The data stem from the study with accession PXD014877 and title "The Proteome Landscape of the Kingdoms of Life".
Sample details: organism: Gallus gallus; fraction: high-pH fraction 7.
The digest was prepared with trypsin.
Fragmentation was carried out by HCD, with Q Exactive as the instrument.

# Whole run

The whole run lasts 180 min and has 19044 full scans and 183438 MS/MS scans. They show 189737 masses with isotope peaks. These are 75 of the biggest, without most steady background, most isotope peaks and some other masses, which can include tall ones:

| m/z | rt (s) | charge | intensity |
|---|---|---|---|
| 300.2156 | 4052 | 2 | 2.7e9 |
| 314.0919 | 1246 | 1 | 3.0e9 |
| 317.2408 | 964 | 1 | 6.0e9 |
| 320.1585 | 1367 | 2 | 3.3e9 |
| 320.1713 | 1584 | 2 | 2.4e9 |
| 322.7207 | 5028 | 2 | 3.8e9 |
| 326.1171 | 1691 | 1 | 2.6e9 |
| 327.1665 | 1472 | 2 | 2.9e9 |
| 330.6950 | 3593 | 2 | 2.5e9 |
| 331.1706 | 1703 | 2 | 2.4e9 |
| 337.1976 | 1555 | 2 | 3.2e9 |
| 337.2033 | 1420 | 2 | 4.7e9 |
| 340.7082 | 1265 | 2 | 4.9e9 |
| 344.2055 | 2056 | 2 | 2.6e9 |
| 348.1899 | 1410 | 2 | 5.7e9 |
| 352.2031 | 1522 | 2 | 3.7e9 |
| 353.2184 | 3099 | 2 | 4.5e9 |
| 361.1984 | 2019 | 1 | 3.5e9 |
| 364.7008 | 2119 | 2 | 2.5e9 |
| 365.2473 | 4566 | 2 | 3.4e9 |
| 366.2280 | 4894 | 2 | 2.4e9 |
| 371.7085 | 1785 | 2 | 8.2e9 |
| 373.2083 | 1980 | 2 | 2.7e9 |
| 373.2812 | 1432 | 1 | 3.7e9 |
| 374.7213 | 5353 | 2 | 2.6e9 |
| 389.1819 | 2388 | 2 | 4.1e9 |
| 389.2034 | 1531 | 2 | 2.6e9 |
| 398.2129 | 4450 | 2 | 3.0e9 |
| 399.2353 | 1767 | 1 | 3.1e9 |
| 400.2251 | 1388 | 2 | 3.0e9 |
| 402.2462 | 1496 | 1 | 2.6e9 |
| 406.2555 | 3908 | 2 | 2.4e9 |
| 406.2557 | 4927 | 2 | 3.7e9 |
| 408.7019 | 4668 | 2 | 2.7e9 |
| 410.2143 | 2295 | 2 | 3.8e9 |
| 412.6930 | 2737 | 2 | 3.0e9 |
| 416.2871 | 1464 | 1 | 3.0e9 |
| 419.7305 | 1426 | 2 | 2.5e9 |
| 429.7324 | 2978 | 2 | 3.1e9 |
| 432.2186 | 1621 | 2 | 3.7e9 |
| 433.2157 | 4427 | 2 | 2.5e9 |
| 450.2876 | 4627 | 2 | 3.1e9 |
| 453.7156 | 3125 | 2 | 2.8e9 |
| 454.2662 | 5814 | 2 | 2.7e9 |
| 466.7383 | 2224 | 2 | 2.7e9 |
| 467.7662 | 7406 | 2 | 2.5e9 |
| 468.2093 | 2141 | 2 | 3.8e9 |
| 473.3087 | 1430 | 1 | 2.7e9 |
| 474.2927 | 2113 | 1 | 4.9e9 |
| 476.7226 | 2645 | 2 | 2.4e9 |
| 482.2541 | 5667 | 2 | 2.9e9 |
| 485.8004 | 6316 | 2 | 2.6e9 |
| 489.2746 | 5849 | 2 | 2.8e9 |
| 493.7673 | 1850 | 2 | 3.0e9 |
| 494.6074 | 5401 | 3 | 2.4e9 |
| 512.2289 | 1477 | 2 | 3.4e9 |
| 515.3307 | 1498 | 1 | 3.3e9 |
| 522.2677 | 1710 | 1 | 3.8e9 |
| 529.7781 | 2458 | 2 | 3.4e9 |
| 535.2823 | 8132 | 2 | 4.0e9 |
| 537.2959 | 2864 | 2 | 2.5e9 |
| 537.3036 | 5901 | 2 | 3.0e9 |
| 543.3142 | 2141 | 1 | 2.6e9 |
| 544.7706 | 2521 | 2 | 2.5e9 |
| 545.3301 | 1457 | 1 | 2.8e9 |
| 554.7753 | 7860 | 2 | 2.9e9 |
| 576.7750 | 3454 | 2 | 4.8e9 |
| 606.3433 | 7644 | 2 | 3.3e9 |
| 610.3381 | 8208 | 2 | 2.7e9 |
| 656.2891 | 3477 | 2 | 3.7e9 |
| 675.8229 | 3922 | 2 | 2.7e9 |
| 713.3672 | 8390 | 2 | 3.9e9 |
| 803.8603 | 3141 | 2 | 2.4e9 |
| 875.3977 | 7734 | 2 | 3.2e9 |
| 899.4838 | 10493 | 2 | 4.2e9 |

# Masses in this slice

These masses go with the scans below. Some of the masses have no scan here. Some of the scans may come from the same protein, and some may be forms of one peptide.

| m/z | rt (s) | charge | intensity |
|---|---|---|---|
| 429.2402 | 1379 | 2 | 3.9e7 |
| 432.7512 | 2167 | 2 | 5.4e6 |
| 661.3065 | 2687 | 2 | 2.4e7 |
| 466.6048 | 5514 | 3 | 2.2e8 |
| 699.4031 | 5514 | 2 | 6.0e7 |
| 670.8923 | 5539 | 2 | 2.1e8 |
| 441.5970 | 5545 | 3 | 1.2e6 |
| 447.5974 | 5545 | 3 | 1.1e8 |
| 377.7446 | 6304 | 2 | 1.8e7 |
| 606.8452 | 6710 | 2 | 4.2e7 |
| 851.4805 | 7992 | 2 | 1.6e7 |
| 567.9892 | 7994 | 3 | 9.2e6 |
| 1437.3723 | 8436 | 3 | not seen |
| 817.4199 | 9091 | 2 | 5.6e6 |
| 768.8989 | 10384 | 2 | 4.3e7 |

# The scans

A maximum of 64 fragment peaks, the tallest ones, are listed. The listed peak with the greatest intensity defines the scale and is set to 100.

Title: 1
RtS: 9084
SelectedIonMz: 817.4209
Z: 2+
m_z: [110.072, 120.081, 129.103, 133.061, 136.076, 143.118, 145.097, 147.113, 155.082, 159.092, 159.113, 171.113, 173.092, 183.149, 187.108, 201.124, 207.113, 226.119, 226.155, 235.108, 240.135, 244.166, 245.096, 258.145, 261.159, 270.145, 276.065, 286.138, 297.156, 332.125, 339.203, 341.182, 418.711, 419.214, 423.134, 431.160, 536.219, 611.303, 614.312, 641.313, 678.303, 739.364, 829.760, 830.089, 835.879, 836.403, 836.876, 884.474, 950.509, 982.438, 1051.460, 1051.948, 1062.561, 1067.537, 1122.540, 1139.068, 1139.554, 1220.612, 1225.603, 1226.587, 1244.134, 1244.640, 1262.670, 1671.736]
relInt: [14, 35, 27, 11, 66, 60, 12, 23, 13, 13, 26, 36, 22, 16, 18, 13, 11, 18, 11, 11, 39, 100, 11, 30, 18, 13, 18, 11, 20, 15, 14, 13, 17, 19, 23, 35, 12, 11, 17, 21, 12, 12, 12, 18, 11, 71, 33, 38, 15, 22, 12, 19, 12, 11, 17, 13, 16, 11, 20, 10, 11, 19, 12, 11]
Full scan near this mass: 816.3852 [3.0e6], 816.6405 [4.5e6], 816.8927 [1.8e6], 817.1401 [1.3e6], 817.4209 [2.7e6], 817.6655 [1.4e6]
Leading candidate: unidentified

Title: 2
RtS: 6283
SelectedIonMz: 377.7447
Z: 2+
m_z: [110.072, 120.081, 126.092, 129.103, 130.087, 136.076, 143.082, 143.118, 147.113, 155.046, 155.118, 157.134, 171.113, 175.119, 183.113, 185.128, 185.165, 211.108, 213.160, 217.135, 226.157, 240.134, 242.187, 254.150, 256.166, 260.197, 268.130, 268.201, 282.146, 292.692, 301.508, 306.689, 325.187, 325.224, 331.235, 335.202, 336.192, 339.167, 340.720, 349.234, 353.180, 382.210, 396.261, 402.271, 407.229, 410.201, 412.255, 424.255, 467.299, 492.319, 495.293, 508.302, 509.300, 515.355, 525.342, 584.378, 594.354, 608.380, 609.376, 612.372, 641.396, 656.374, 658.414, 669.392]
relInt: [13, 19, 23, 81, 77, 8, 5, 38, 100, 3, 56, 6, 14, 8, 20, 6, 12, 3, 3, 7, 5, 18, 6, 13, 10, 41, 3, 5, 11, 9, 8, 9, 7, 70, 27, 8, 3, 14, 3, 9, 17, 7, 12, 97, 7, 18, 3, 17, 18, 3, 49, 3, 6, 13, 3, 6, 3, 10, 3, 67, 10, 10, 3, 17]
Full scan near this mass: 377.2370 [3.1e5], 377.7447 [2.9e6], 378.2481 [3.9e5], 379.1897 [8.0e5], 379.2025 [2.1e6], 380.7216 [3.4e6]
Leading candidate: GLS[Dehydrated]LAALK
P(correct): 90%
Protein: Histone H1.11R (P08288) (or a close relative)
Interpreted peaks: 129.103: y1-H2O, 130.087: y1-NH3, 143.082: internal-AA, 143.118: a2, 147.113: y1, 155.118: internal-LS[Dehydrated]-CO, 157.134: internal-LA-CO, 171.113: b2, 183.113: internal-LS[Dehydrated], 185.128: internal-LA, 240.134: b3, 242.187: y2-H2O, 254.150: internal-S[Dehydrated]LA, 256.166: internal-LAA, 260.197: y2, 292.692: y6^2+, 325.187: internal-S[Dehydrated]LAA, 331.235: y3, 340.720: y7-NH3^2+, 349.234: y7^2+, 396.261: a5, 402.271: y4, 424.255: b5, 467.299: a6, 495.293: b6, 515.355: y5, 584.378: y6, 608.380: b7

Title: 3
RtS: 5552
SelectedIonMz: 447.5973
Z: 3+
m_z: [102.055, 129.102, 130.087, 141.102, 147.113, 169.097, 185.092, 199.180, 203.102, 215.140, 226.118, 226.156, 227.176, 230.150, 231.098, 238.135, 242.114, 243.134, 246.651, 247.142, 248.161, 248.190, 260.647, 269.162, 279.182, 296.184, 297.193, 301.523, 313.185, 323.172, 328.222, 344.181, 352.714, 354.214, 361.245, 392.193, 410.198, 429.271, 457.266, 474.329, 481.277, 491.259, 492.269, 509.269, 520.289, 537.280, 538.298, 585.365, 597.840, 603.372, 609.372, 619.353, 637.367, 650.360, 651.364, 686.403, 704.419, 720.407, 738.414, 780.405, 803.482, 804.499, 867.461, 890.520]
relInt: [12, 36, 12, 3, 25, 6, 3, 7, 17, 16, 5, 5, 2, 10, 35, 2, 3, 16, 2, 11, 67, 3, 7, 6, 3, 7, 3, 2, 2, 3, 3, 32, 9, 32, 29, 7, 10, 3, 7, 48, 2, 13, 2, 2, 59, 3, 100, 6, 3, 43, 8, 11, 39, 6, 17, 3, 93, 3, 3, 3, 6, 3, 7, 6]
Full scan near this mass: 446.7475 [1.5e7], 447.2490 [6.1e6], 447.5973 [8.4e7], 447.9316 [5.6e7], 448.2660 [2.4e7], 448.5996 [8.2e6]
Leading candidate: KPAGPSVTELITK
P(correct): 99%
Protein: Histone H1.11R (P08288)
Interpreted peaks: 102.055: imm. E, 129.102: y1-H2O, 130.087: y1-NH3, 147.113: y1, 169.097: b4-NH3^2+, 185.092: internal-PS, 199.180: internal-LI-CO, 203.102: internal-TE-CO, 215.140: internal-IT, 226.118: internal-PAG, 226.156: b2, 227.176: internal-LI, 230.150: y2-H2O, 231.098: internal-TE, 242.114: internal-GPS, 243.134: internal-EL, 248.161: y2, 260.647: b6-H2O^2+, 279.182: b3-H2O, 297.193: b3, 323.172: internal-PAGP, 328.222: internal-LIT, 344.181: internal-TEL, 352.714: y6^2+, 354.214: b4, 361.245: y3, 457.266: internal-TELI, 474.329: y4, 509.269: internal-PAGPSV, 520.289: b6-H2O, 538.298: b6, 585.365: y5-H2O, 597.840: b12^2+, 603.372: y5, 609.372: a7, 619.353: b7-H2O, 637.367: b7, 686.403: y6-H2O, 704.419: y6, 720.407: b8-H2O, 738.414: b8, 803.482: y7, 867.461: b9, 890.520: y8

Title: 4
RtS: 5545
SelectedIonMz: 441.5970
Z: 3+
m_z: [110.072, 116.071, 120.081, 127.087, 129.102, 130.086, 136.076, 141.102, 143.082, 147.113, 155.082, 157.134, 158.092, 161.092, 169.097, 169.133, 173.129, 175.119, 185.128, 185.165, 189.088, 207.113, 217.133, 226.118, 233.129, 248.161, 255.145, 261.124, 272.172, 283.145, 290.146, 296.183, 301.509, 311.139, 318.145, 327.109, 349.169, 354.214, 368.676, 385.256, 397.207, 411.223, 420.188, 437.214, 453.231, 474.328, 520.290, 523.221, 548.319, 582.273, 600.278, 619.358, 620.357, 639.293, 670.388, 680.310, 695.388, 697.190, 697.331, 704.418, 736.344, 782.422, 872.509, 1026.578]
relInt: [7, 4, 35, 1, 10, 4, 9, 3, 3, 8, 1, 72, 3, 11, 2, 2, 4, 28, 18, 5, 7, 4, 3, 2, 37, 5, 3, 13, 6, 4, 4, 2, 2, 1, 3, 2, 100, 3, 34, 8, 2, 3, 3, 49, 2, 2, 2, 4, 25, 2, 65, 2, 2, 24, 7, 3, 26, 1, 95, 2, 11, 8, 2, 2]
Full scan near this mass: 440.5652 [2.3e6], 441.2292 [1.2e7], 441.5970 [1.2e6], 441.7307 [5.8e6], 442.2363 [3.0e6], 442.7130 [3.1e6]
Leading candidate: KPAGPS[Dehydrated]VTELITK
P(correct): 35%
Protein: Histone H1.11R (P08288), if the peptide is right
Interpreted peaks: 116.071: y2-NH3^2+, 129.102: y1-H2O, 130.086: y1-NH3, 147.113: y1, 169.097: b4-NH3^2+, 217.133: b5-H2O^2+, 248.161: y2, 354.214: b4, 474.328: y4, 520.290: b6, 619.358: b7, 704.418: y6, 872.509: y8, 1026.578: y10

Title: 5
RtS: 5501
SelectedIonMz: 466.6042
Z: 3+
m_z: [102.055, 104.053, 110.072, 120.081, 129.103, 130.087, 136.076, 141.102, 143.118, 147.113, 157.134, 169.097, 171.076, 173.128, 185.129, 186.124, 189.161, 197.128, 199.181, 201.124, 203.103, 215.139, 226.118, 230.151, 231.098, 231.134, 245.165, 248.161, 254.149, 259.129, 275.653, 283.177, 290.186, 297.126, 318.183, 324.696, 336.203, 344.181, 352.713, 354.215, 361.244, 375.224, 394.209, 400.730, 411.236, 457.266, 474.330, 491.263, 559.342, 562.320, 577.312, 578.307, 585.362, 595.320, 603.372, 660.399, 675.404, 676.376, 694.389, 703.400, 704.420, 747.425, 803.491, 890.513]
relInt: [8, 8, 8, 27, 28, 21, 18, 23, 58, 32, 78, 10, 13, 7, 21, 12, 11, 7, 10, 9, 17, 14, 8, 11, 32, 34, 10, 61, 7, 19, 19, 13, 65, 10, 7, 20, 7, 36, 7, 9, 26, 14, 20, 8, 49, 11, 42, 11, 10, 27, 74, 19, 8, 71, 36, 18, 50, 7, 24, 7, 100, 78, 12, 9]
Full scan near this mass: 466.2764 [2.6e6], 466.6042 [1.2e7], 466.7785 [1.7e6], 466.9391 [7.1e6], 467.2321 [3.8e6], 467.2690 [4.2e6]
Leading candidate: [Carbamidomethyl]-KPAGPSVTELITK
P(correct): 50%
Alternative assignments: K[Carbamidomethyl]PAGPSVTELITK, probability 40%
Too few site-determining ions to place the modification firmly.
Protein: Histone H1.11R (P08288)
Interpreted peaks, taking the likeliest candidate: 102.055: imm. E, 129.103: y1-H2O, 130.087: y1-NH3, 147.113: y1, 169.097: b3-NH3^2+, 173.128: internal-VT-CO, 186.124: b1, 197.128: internal-IT-H2O, 201.124: internal-VT, 203.103: internal-TE-CO, 215.139: internal-IT, 226.118: internal-PAG, 230.151: y2-H2O, 231.098: internal-TE, 231.134: y2-NH3, 248.161: y2, 283.177: b2, 336.203: b3-H2O, 344.181: internal-TEL, 352.713: y6^2+, 354.215: b3, 361.244: y3, 394.209: b4-NH3, 411.236: b4, 457.266: internal-TELI, 474.330: y4, 491.263: b5-NH3, 577.312: b6-H2O, 585.362: y5-H2O, 595.320: b6, 603.372: y5, 676.376: b7-H2O, 694.389: b7, 704.420: y6, 803.491: y7, 890.513: y8

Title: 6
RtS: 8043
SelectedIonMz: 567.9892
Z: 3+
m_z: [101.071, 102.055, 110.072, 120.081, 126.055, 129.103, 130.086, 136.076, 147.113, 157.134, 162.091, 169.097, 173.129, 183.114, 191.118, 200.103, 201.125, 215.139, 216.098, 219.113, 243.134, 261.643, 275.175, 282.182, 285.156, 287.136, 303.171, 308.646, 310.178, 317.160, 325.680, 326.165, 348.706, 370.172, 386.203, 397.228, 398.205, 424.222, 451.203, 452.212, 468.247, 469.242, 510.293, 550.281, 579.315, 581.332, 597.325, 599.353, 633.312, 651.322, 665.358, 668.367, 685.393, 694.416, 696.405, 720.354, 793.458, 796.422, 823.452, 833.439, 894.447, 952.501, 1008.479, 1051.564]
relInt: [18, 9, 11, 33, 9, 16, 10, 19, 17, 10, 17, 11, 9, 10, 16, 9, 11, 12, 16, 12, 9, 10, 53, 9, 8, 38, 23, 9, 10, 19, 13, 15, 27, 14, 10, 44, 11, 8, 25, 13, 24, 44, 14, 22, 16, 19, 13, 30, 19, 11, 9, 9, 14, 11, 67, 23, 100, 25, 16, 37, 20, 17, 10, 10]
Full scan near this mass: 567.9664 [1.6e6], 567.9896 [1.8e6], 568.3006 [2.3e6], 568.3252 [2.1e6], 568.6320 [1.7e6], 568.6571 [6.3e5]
Leading candidate: PALDISAQLPPPVQQK
P(correct): 99%
Protein: UTP4 small subunit processome component (UTP4, A0A8V0XWI9)
Interpreted peaks: 101.071: imm. Q, 129.103: y1-H2O, 130.086: y1-NH3, 147.113: y1, 169.097: b2, 275.175: y2, 282.182: b3, 287.136: internal-SAQ, 348.706: y6^2+, 386.203: y3-NH3, 510.293: b5, 579.315: b6-H2O, 597.325: b6, 599.353: y5, 668.367: b7, 696.405: y6, 793.458: y7, 796.422: b8

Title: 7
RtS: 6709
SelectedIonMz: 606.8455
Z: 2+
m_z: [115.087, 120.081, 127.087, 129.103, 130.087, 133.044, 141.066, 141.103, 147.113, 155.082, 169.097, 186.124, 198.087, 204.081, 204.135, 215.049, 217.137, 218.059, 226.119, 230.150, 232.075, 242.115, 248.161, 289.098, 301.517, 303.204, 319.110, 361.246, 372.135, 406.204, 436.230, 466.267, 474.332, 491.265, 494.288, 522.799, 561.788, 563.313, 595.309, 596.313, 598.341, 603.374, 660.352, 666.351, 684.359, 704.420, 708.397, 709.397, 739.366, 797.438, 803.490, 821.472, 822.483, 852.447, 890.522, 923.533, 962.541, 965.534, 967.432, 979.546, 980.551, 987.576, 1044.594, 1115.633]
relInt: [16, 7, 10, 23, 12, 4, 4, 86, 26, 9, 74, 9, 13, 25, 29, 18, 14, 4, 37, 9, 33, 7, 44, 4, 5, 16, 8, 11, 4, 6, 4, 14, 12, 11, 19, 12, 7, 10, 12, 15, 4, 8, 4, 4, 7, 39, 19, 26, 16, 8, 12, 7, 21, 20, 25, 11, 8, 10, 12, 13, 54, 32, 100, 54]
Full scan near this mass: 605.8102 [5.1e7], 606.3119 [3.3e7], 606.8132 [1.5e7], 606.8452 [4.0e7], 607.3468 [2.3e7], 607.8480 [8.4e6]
Relative to scan 3, this peptide measures about 128.09 Da lighter. The peaks in common include scan 3's y1, y2, y3, y4, y5, y6, y7 and y8. Moved by the same mass: scan 3's b3 to 169.097 (b2 here), b4 to 226.119 (b3 here), b9 to 739.366 (b8 here).
Leading candidate: PAGPSVTELITK
P(correct): 99%
Protein: Histone H1.11R (P08288)
Interpreted peaks: 127.087: internal-GP-CO, 129.103: y1-H2O, 130.087: y1-NH3, 141.103: a2, 147.113: y1, 155.082: internal-GP, 169.097: b2, 226.119: b3, 230.150: y2-H2O, 242.115: internal-GPS, 248.161: y2, 361.246: y3, 474.332: y4, 491.265: b6-H2O, 494.288: y9^2+, 522.799: y10^2+, 603.374: y5, 704.420: y6, 739.366: b8, 803.490: y7, 852.447: b9, 890.522: y8, 965.534: b10, 987.576: y9, 1044.594: y10, 1115.633: y11

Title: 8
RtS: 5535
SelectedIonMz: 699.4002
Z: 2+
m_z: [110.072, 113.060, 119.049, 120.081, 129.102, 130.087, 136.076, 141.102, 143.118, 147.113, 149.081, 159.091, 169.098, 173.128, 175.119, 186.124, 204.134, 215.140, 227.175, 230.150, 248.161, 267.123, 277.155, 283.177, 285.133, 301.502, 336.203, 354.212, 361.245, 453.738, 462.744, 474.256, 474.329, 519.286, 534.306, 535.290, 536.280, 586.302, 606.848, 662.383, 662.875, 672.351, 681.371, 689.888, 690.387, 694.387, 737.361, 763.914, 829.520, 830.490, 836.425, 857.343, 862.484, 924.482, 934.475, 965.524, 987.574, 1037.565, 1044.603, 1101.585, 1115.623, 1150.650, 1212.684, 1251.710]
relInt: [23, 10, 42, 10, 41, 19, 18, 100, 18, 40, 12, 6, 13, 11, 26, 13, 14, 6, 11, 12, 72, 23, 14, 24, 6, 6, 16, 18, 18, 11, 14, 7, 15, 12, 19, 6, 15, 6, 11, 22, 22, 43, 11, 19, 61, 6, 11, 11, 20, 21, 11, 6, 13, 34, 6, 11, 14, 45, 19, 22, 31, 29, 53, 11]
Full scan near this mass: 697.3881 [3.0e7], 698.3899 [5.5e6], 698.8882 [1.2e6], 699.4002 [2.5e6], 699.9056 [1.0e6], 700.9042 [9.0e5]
Against scan 3, the neutral mass is about 57.02 Da heavier. The peaks in common include that scan's y1, y2, y3 and y4. Moved by the same mass: that scan's b2 to 283.177, b3 to 354.212, b7 to 694.387, b9 to 924.482.
Leading candidate: K[Carbamidomethyl]PAGPSVTELITK
P(correct): 90%
Protein: Histone H1.11R (P08288)
Interpreted peaks: 129.102: y1-H2O, 130.087: y1-NH3, 141.102: internal-PA-CO, 147.113: y1, 169.098: internal-PA, 215.140: internal-IT, 227.175: internal-LI, 230.150: y2-H2O, 248.161: y2, 283.177: b2, 336.203: b3-H2O, 354.212: b3, 361.245: y3, 453.738: b9-H2O^2+, 462.744: b9^2+, 474.329: y4, 519.286: b10^2+, 606.848: y12^2+, 694.387: b7, 924.482: b9, 987.574: y9, 1037.565: b10, 1044.603: y10, 1115.623: y11, 1150.650: b11, 1212.684: y12

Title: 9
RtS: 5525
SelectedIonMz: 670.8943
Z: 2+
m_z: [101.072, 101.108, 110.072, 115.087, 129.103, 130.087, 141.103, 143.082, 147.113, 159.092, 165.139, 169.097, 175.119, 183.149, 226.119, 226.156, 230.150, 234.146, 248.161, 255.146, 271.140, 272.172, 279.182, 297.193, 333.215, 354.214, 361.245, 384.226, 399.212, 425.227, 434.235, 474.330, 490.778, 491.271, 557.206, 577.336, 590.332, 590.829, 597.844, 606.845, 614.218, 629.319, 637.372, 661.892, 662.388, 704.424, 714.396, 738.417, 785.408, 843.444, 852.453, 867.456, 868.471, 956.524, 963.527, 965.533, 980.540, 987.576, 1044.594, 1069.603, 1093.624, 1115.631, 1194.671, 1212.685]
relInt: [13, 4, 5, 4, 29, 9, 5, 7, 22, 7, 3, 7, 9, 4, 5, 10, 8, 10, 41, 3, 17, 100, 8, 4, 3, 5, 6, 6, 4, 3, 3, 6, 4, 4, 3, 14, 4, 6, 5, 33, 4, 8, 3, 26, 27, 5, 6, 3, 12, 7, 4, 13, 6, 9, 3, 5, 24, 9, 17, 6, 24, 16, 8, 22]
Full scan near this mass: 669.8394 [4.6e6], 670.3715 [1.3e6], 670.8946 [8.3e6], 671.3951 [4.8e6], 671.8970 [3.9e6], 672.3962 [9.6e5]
The same neutral mass as scan 3, in a different charge state and at about the same time. Recurring here: that scan's b8, b9, b12^2+, y1, y2, y3, y4 and y6.
Leading candidate: KPAGPSVTELITK
P(correct): 99%
Protein: Histone H1.11R (P08288)
Interpreted peaks: 101.108: a1, 129.103: y1-H2O, 130.087: y1-NH3, 141.103: internal-PA-CO, 147.113: y1, 169.097: internal-PA, 226.119: internal-PAG, 226.156: b2, 230.150: y2-H2O, 248.161: y2, 279.182: b3-H2O, 297.193: b3, 354.214: b4, 361.245: y3, 425.227: b9-H2O^2+, 434.235: b9^2+, 474.330: y4, 490.778: b10^2+, 597.844: b12^2+, 606.845: y12^2+, 637.372: b7, 661.892: p-H2O^2+, 662.388: p-NH3^2+, 704.424: y6, 738.417: b8, 867.456: b9, 963.527: b10-NH3, 980.540: b10, 987.576: y9, 1044.594: y10, 1093.624: b11, 1115.631: y11, 1194.671: b12, 1212.685: y12

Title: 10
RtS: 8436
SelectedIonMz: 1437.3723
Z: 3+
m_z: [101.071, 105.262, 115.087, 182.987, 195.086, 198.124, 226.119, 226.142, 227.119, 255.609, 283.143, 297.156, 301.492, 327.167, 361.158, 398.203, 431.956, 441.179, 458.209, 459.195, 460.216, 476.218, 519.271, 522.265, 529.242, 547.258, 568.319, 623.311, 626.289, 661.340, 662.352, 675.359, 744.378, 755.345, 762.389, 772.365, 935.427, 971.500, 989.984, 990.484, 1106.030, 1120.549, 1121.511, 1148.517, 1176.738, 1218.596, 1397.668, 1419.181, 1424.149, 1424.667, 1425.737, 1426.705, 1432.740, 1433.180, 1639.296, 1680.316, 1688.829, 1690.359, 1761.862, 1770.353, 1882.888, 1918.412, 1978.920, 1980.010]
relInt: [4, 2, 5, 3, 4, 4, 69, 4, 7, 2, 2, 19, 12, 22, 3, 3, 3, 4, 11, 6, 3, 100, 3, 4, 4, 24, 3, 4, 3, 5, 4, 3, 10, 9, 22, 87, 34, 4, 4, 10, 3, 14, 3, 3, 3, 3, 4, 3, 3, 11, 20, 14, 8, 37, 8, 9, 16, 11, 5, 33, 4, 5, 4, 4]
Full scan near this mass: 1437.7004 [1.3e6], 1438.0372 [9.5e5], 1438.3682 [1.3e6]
Leading candidate: no reliable match

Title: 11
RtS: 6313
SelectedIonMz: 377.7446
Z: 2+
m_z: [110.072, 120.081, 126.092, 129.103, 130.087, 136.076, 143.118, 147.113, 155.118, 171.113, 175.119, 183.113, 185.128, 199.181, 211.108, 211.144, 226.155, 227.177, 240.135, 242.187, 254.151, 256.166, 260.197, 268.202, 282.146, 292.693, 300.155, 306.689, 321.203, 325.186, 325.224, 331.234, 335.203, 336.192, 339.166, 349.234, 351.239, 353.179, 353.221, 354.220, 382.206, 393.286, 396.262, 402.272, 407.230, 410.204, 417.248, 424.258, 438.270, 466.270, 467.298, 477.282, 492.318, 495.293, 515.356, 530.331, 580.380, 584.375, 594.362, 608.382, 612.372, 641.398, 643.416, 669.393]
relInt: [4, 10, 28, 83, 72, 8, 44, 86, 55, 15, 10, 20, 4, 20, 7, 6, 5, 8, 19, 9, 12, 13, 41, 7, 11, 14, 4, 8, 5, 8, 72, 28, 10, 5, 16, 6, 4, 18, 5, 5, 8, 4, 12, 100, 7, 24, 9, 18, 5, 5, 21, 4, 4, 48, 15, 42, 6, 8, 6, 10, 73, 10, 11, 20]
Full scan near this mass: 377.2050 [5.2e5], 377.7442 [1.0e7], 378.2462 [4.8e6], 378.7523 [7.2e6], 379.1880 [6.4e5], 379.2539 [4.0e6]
The same precursor as scan 2. The peaks in common include that scan's y1, y2, y3, y4, y5, y6, y6^2+ and y7^2+.
Leading candidate: GLS[Dehydrated]LAALK
P(correct): 90%
Protein: Histone H1.11R (P08288) (or a close relative)
Interpreted peaks: 129.103: y1-H2O, 130.087: y1-NH3, 143.118: a2, 147.113: y1, 155.118: internal-LS[Dehydrated]-CO, 171.113: b2, 183.113: internal-LS[Dehydrated], 185.128: internal-LA, 240.135: b3, 242.187: y2-H2O, 254.151: internal-S[Dehydrated]LA, 256.166: internal-LAA, 260.197: y2, 292.693: y6^2+, 325.186: internal-S[Dehydrated]LAA, 325.224: a4, 331.234: y3, 349.234: y7^2+, 353.221: b4, 396.262: a5, 402.272: y4, 424.258: b5, 467.298: a6, 477.282: b6-H2O, 495.293: b6, 515.356: y5, 580.380: a7, 584.375: y6, 608.382: b7

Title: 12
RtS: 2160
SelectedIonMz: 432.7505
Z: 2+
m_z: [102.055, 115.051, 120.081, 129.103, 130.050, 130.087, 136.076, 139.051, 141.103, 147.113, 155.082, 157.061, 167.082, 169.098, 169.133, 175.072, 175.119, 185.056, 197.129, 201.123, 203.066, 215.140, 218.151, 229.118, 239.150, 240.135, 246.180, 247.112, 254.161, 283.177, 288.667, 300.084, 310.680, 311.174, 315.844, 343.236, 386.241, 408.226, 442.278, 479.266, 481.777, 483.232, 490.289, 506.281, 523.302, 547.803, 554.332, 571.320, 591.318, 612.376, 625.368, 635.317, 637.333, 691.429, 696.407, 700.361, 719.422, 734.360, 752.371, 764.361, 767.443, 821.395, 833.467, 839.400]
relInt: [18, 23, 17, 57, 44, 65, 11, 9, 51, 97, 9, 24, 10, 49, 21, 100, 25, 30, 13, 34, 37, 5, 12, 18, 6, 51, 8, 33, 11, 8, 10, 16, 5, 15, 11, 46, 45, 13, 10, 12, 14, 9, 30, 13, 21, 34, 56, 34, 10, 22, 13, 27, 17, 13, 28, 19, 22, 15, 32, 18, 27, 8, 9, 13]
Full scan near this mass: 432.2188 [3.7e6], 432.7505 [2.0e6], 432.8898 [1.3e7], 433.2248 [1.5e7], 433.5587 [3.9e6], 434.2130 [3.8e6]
Leading candidate: PAAAPAPAAK
P(correct): 99%
Protein: Histone H1.11R (P08288)
Interpreted peaks: 129.103: y1-H2O, 130.087: y1-NH3, 141.103: a2, 147.113: y1, 169.098: b2, 201.123: y2-NH3, 218.151: y2, 240.135: b3, 283.177: a4, 311.174: b4, 386.241: y4, 408.226: b5, 479.266: b6, 554.332: y6, 625.368: y7, 696.407: y8, 767.443: y9

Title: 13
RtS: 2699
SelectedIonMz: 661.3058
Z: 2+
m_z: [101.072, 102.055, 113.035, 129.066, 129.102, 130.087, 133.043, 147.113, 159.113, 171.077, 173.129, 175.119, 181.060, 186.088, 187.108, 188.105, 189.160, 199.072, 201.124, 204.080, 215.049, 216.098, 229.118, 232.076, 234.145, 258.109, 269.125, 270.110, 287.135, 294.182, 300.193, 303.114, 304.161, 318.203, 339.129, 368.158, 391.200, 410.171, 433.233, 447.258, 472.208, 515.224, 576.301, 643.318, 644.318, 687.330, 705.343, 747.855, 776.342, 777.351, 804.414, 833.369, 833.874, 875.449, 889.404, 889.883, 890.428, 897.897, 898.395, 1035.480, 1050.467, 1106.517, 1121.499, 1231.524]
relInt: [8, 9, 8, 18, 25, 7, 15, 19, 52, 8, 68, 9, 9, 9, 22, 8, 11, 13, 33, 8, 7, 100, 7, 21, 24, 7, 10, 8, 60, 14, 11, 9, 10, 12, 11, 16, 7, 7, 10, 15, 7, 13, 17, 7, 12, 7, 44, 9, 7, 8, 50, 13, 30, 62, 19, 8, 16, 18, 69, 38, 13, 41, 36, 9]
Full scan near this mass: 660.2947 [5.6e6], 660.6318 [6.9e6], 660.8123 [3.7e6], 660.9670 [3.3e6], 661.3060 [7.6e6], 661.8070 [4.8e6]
Leading candidate: TVAC[Carbamidomethyl]LQEENEK as its M+1 isotope
P(correct): 25%
Alternative assignments: TVEVFC[Carbamidomethyl]EYFK, probability 10%
The evidence is split between these peptides.
Protein: Leucine zipper transcription factor-like protein 1 (LZTFL1, A0A8V0Z0Y9), if the peptide is right
Interpreted peaks, taking the likeliest candidate: 101.072: imm. Q, 102.055: imm. E, 129.102: y1-H2O, 130.087: y1-NH3, 133.043: imm. C(cam), 147.113: y1, 173.129: a2, 201.124: b2, 776.342: y6, 777.351: y6 M+1

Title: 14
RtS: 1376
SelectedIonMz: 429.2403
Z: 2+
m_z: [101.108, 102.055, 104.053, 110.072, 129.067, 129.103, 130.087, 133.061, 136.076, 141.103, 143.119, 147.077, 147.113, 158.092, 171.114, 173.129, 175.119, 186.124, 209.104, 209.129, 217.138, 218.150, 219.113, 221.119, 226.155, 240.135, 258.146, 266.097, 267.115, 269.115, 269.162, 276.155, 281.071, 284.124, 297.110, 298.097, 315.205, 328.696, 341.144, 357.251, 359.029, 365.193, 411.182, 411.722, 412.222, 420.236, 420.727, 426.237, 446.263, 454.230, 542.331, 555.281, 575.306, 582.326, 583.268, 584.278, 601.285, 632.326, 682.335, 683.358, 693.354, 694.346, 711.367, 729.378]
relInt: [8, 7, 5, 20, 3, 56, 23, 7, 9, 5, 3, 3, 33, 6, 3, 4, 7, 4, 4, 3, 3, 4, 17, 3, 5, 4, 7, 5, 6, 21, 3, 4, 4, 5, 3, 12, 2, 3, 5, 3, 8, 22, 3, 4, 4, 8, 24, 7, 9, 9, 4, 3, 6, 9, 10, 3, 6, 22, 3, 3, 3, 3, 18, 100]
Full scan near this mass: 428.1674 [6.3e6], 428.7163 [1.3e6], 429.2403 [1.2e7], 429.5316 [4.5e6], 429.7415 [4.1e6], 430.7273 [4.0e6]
Leading candidate: KPGEGLEK
P(correct): 99%
Protein: Histone H1.11R (P08288)
Interpreted peaks: 101.108: a1, 102.055: imm. E, 129.103: y1-H2O, 130.087: y1-NH3, 143.119: internal-GL-CO, 147.113: y1, 171.114: internal-GL, 209.129: b2-NH3, 226.155: b2, 258.146: y2-H2O, 276.155: y2, 284.124: internal-PGE, 341.144: internal-PGEG, 365.193: y7^2+, 412.222: b4, 420.236: p-H2O^2+, 420.727: p-NH3^2+, 446.263: y4, 454.230: internal-PGEGL, 575.306: y5, 582.326: b6, 632.326: y6, 693.354: b7-H2O, 694.346: b7-NH3, 711.367: b7, 729.378: y7

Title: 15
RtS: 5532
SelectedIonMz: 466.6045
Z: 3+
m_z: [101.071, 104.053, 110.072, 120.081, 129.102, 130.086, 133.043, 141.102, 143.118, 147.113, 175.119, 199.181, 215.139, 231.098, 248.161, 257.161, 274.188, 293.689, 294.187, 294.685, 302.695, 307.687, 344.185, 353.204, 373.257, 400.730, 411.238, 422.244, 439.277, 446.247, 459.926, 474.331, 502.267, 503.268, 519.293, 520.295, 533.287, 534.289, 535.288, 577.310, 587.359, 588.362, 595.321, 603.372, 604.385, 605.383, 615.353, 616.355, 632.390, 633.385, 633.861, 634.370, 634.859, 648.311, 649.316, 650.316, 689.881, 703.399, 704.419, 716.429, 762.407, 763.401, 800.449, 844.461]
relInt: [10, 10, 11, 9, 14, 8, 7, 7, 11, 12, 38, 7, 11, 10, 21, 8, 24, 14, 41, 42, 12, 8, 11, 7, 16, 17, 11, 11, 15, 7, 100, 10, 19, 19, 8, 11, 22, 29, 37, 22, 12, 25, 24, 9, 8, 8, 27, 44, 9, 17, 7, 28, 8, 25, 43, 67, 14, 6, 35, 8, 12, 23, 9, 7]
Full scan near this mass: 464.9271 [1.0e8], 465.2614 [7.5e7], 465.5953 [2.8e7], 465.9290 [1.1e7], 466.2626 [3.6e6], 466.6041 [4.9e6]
Leading candidate: K[Carbamidomethyl]PAGPSVTELITK
P(correct): 30%
Protein: Histone H1.11R (P08288), if the peptide is right
Interpreted peaks: 129.102: y1-H2O, 130.086: y1-NH3, 147.113: y1, 248.161: y2, 411.238: b4, 474.331: y4, 519.293: b10^2+, 577.310: b6-H2O, 595.321: b6, 603.372: y5, 704.419: y6

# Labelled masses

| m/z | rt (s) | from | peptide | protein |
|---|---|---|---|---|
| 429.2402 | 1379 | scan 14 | KPGEGLEK | Histone H1.11R (P08288) |
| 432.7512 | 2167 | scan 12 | PAAAPAPAAK | Histone H1.11R (P08288) |
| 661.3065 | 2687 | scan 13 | TVAC[Carbamidomethyl]LQEENEK as its M+1 isotope (only a guess) | LZTFL1, if the peptide is right |
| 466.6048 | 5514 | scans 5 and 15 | [Carbamidomethyl]-KPAGPSVTELITK (site uncertain) | Histone H1.11R (P08288) |
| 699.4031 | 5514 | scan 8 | K[Carbamidomethyl]PAGPSVTELITK | Histone H1.11R (P08288) |
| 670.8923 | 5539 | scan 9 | KPAGPSVTELITK | Histone H1.11R (P08288) |
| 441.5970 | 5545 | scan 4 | KPAGPS[Dehydrated]VTELITK (only a guess) | Histone H1.11R (P08288), if the peptide is right |
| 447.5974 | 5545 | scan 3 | KPAGPSVTELITK | Histone H1.11R (P08288) |
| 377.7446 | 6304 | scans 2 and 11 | GLS[Dehydrated]LAALK | Histone H1.11R (P08288) (or a close relative) |
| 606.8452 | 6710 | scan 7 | PAGPSVTELITK | Histone H1.11R (P08288) |
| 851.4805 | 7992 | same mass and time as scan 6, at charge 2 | PALDISAQLPPPVQQK | UTP4 |
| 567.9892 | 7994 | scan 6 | PALDISAQLPPPVQQK | UTP4 |
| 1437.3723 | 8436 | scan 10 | no label | - |
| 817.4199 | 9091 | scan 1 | no label | - |
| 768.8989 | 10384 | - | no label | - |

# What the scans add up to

- Scans 2, 3, 5, 7, 8, 9, 11, 12 and 14: 5 peptides of Histone H1.11R (P08288). These scans cover residues 10-19, 36-48, 58-65 and 112-119 of its 219 residues. 1 of the peptides could also come from a close relative. Scans 4 and 15 may belong here too.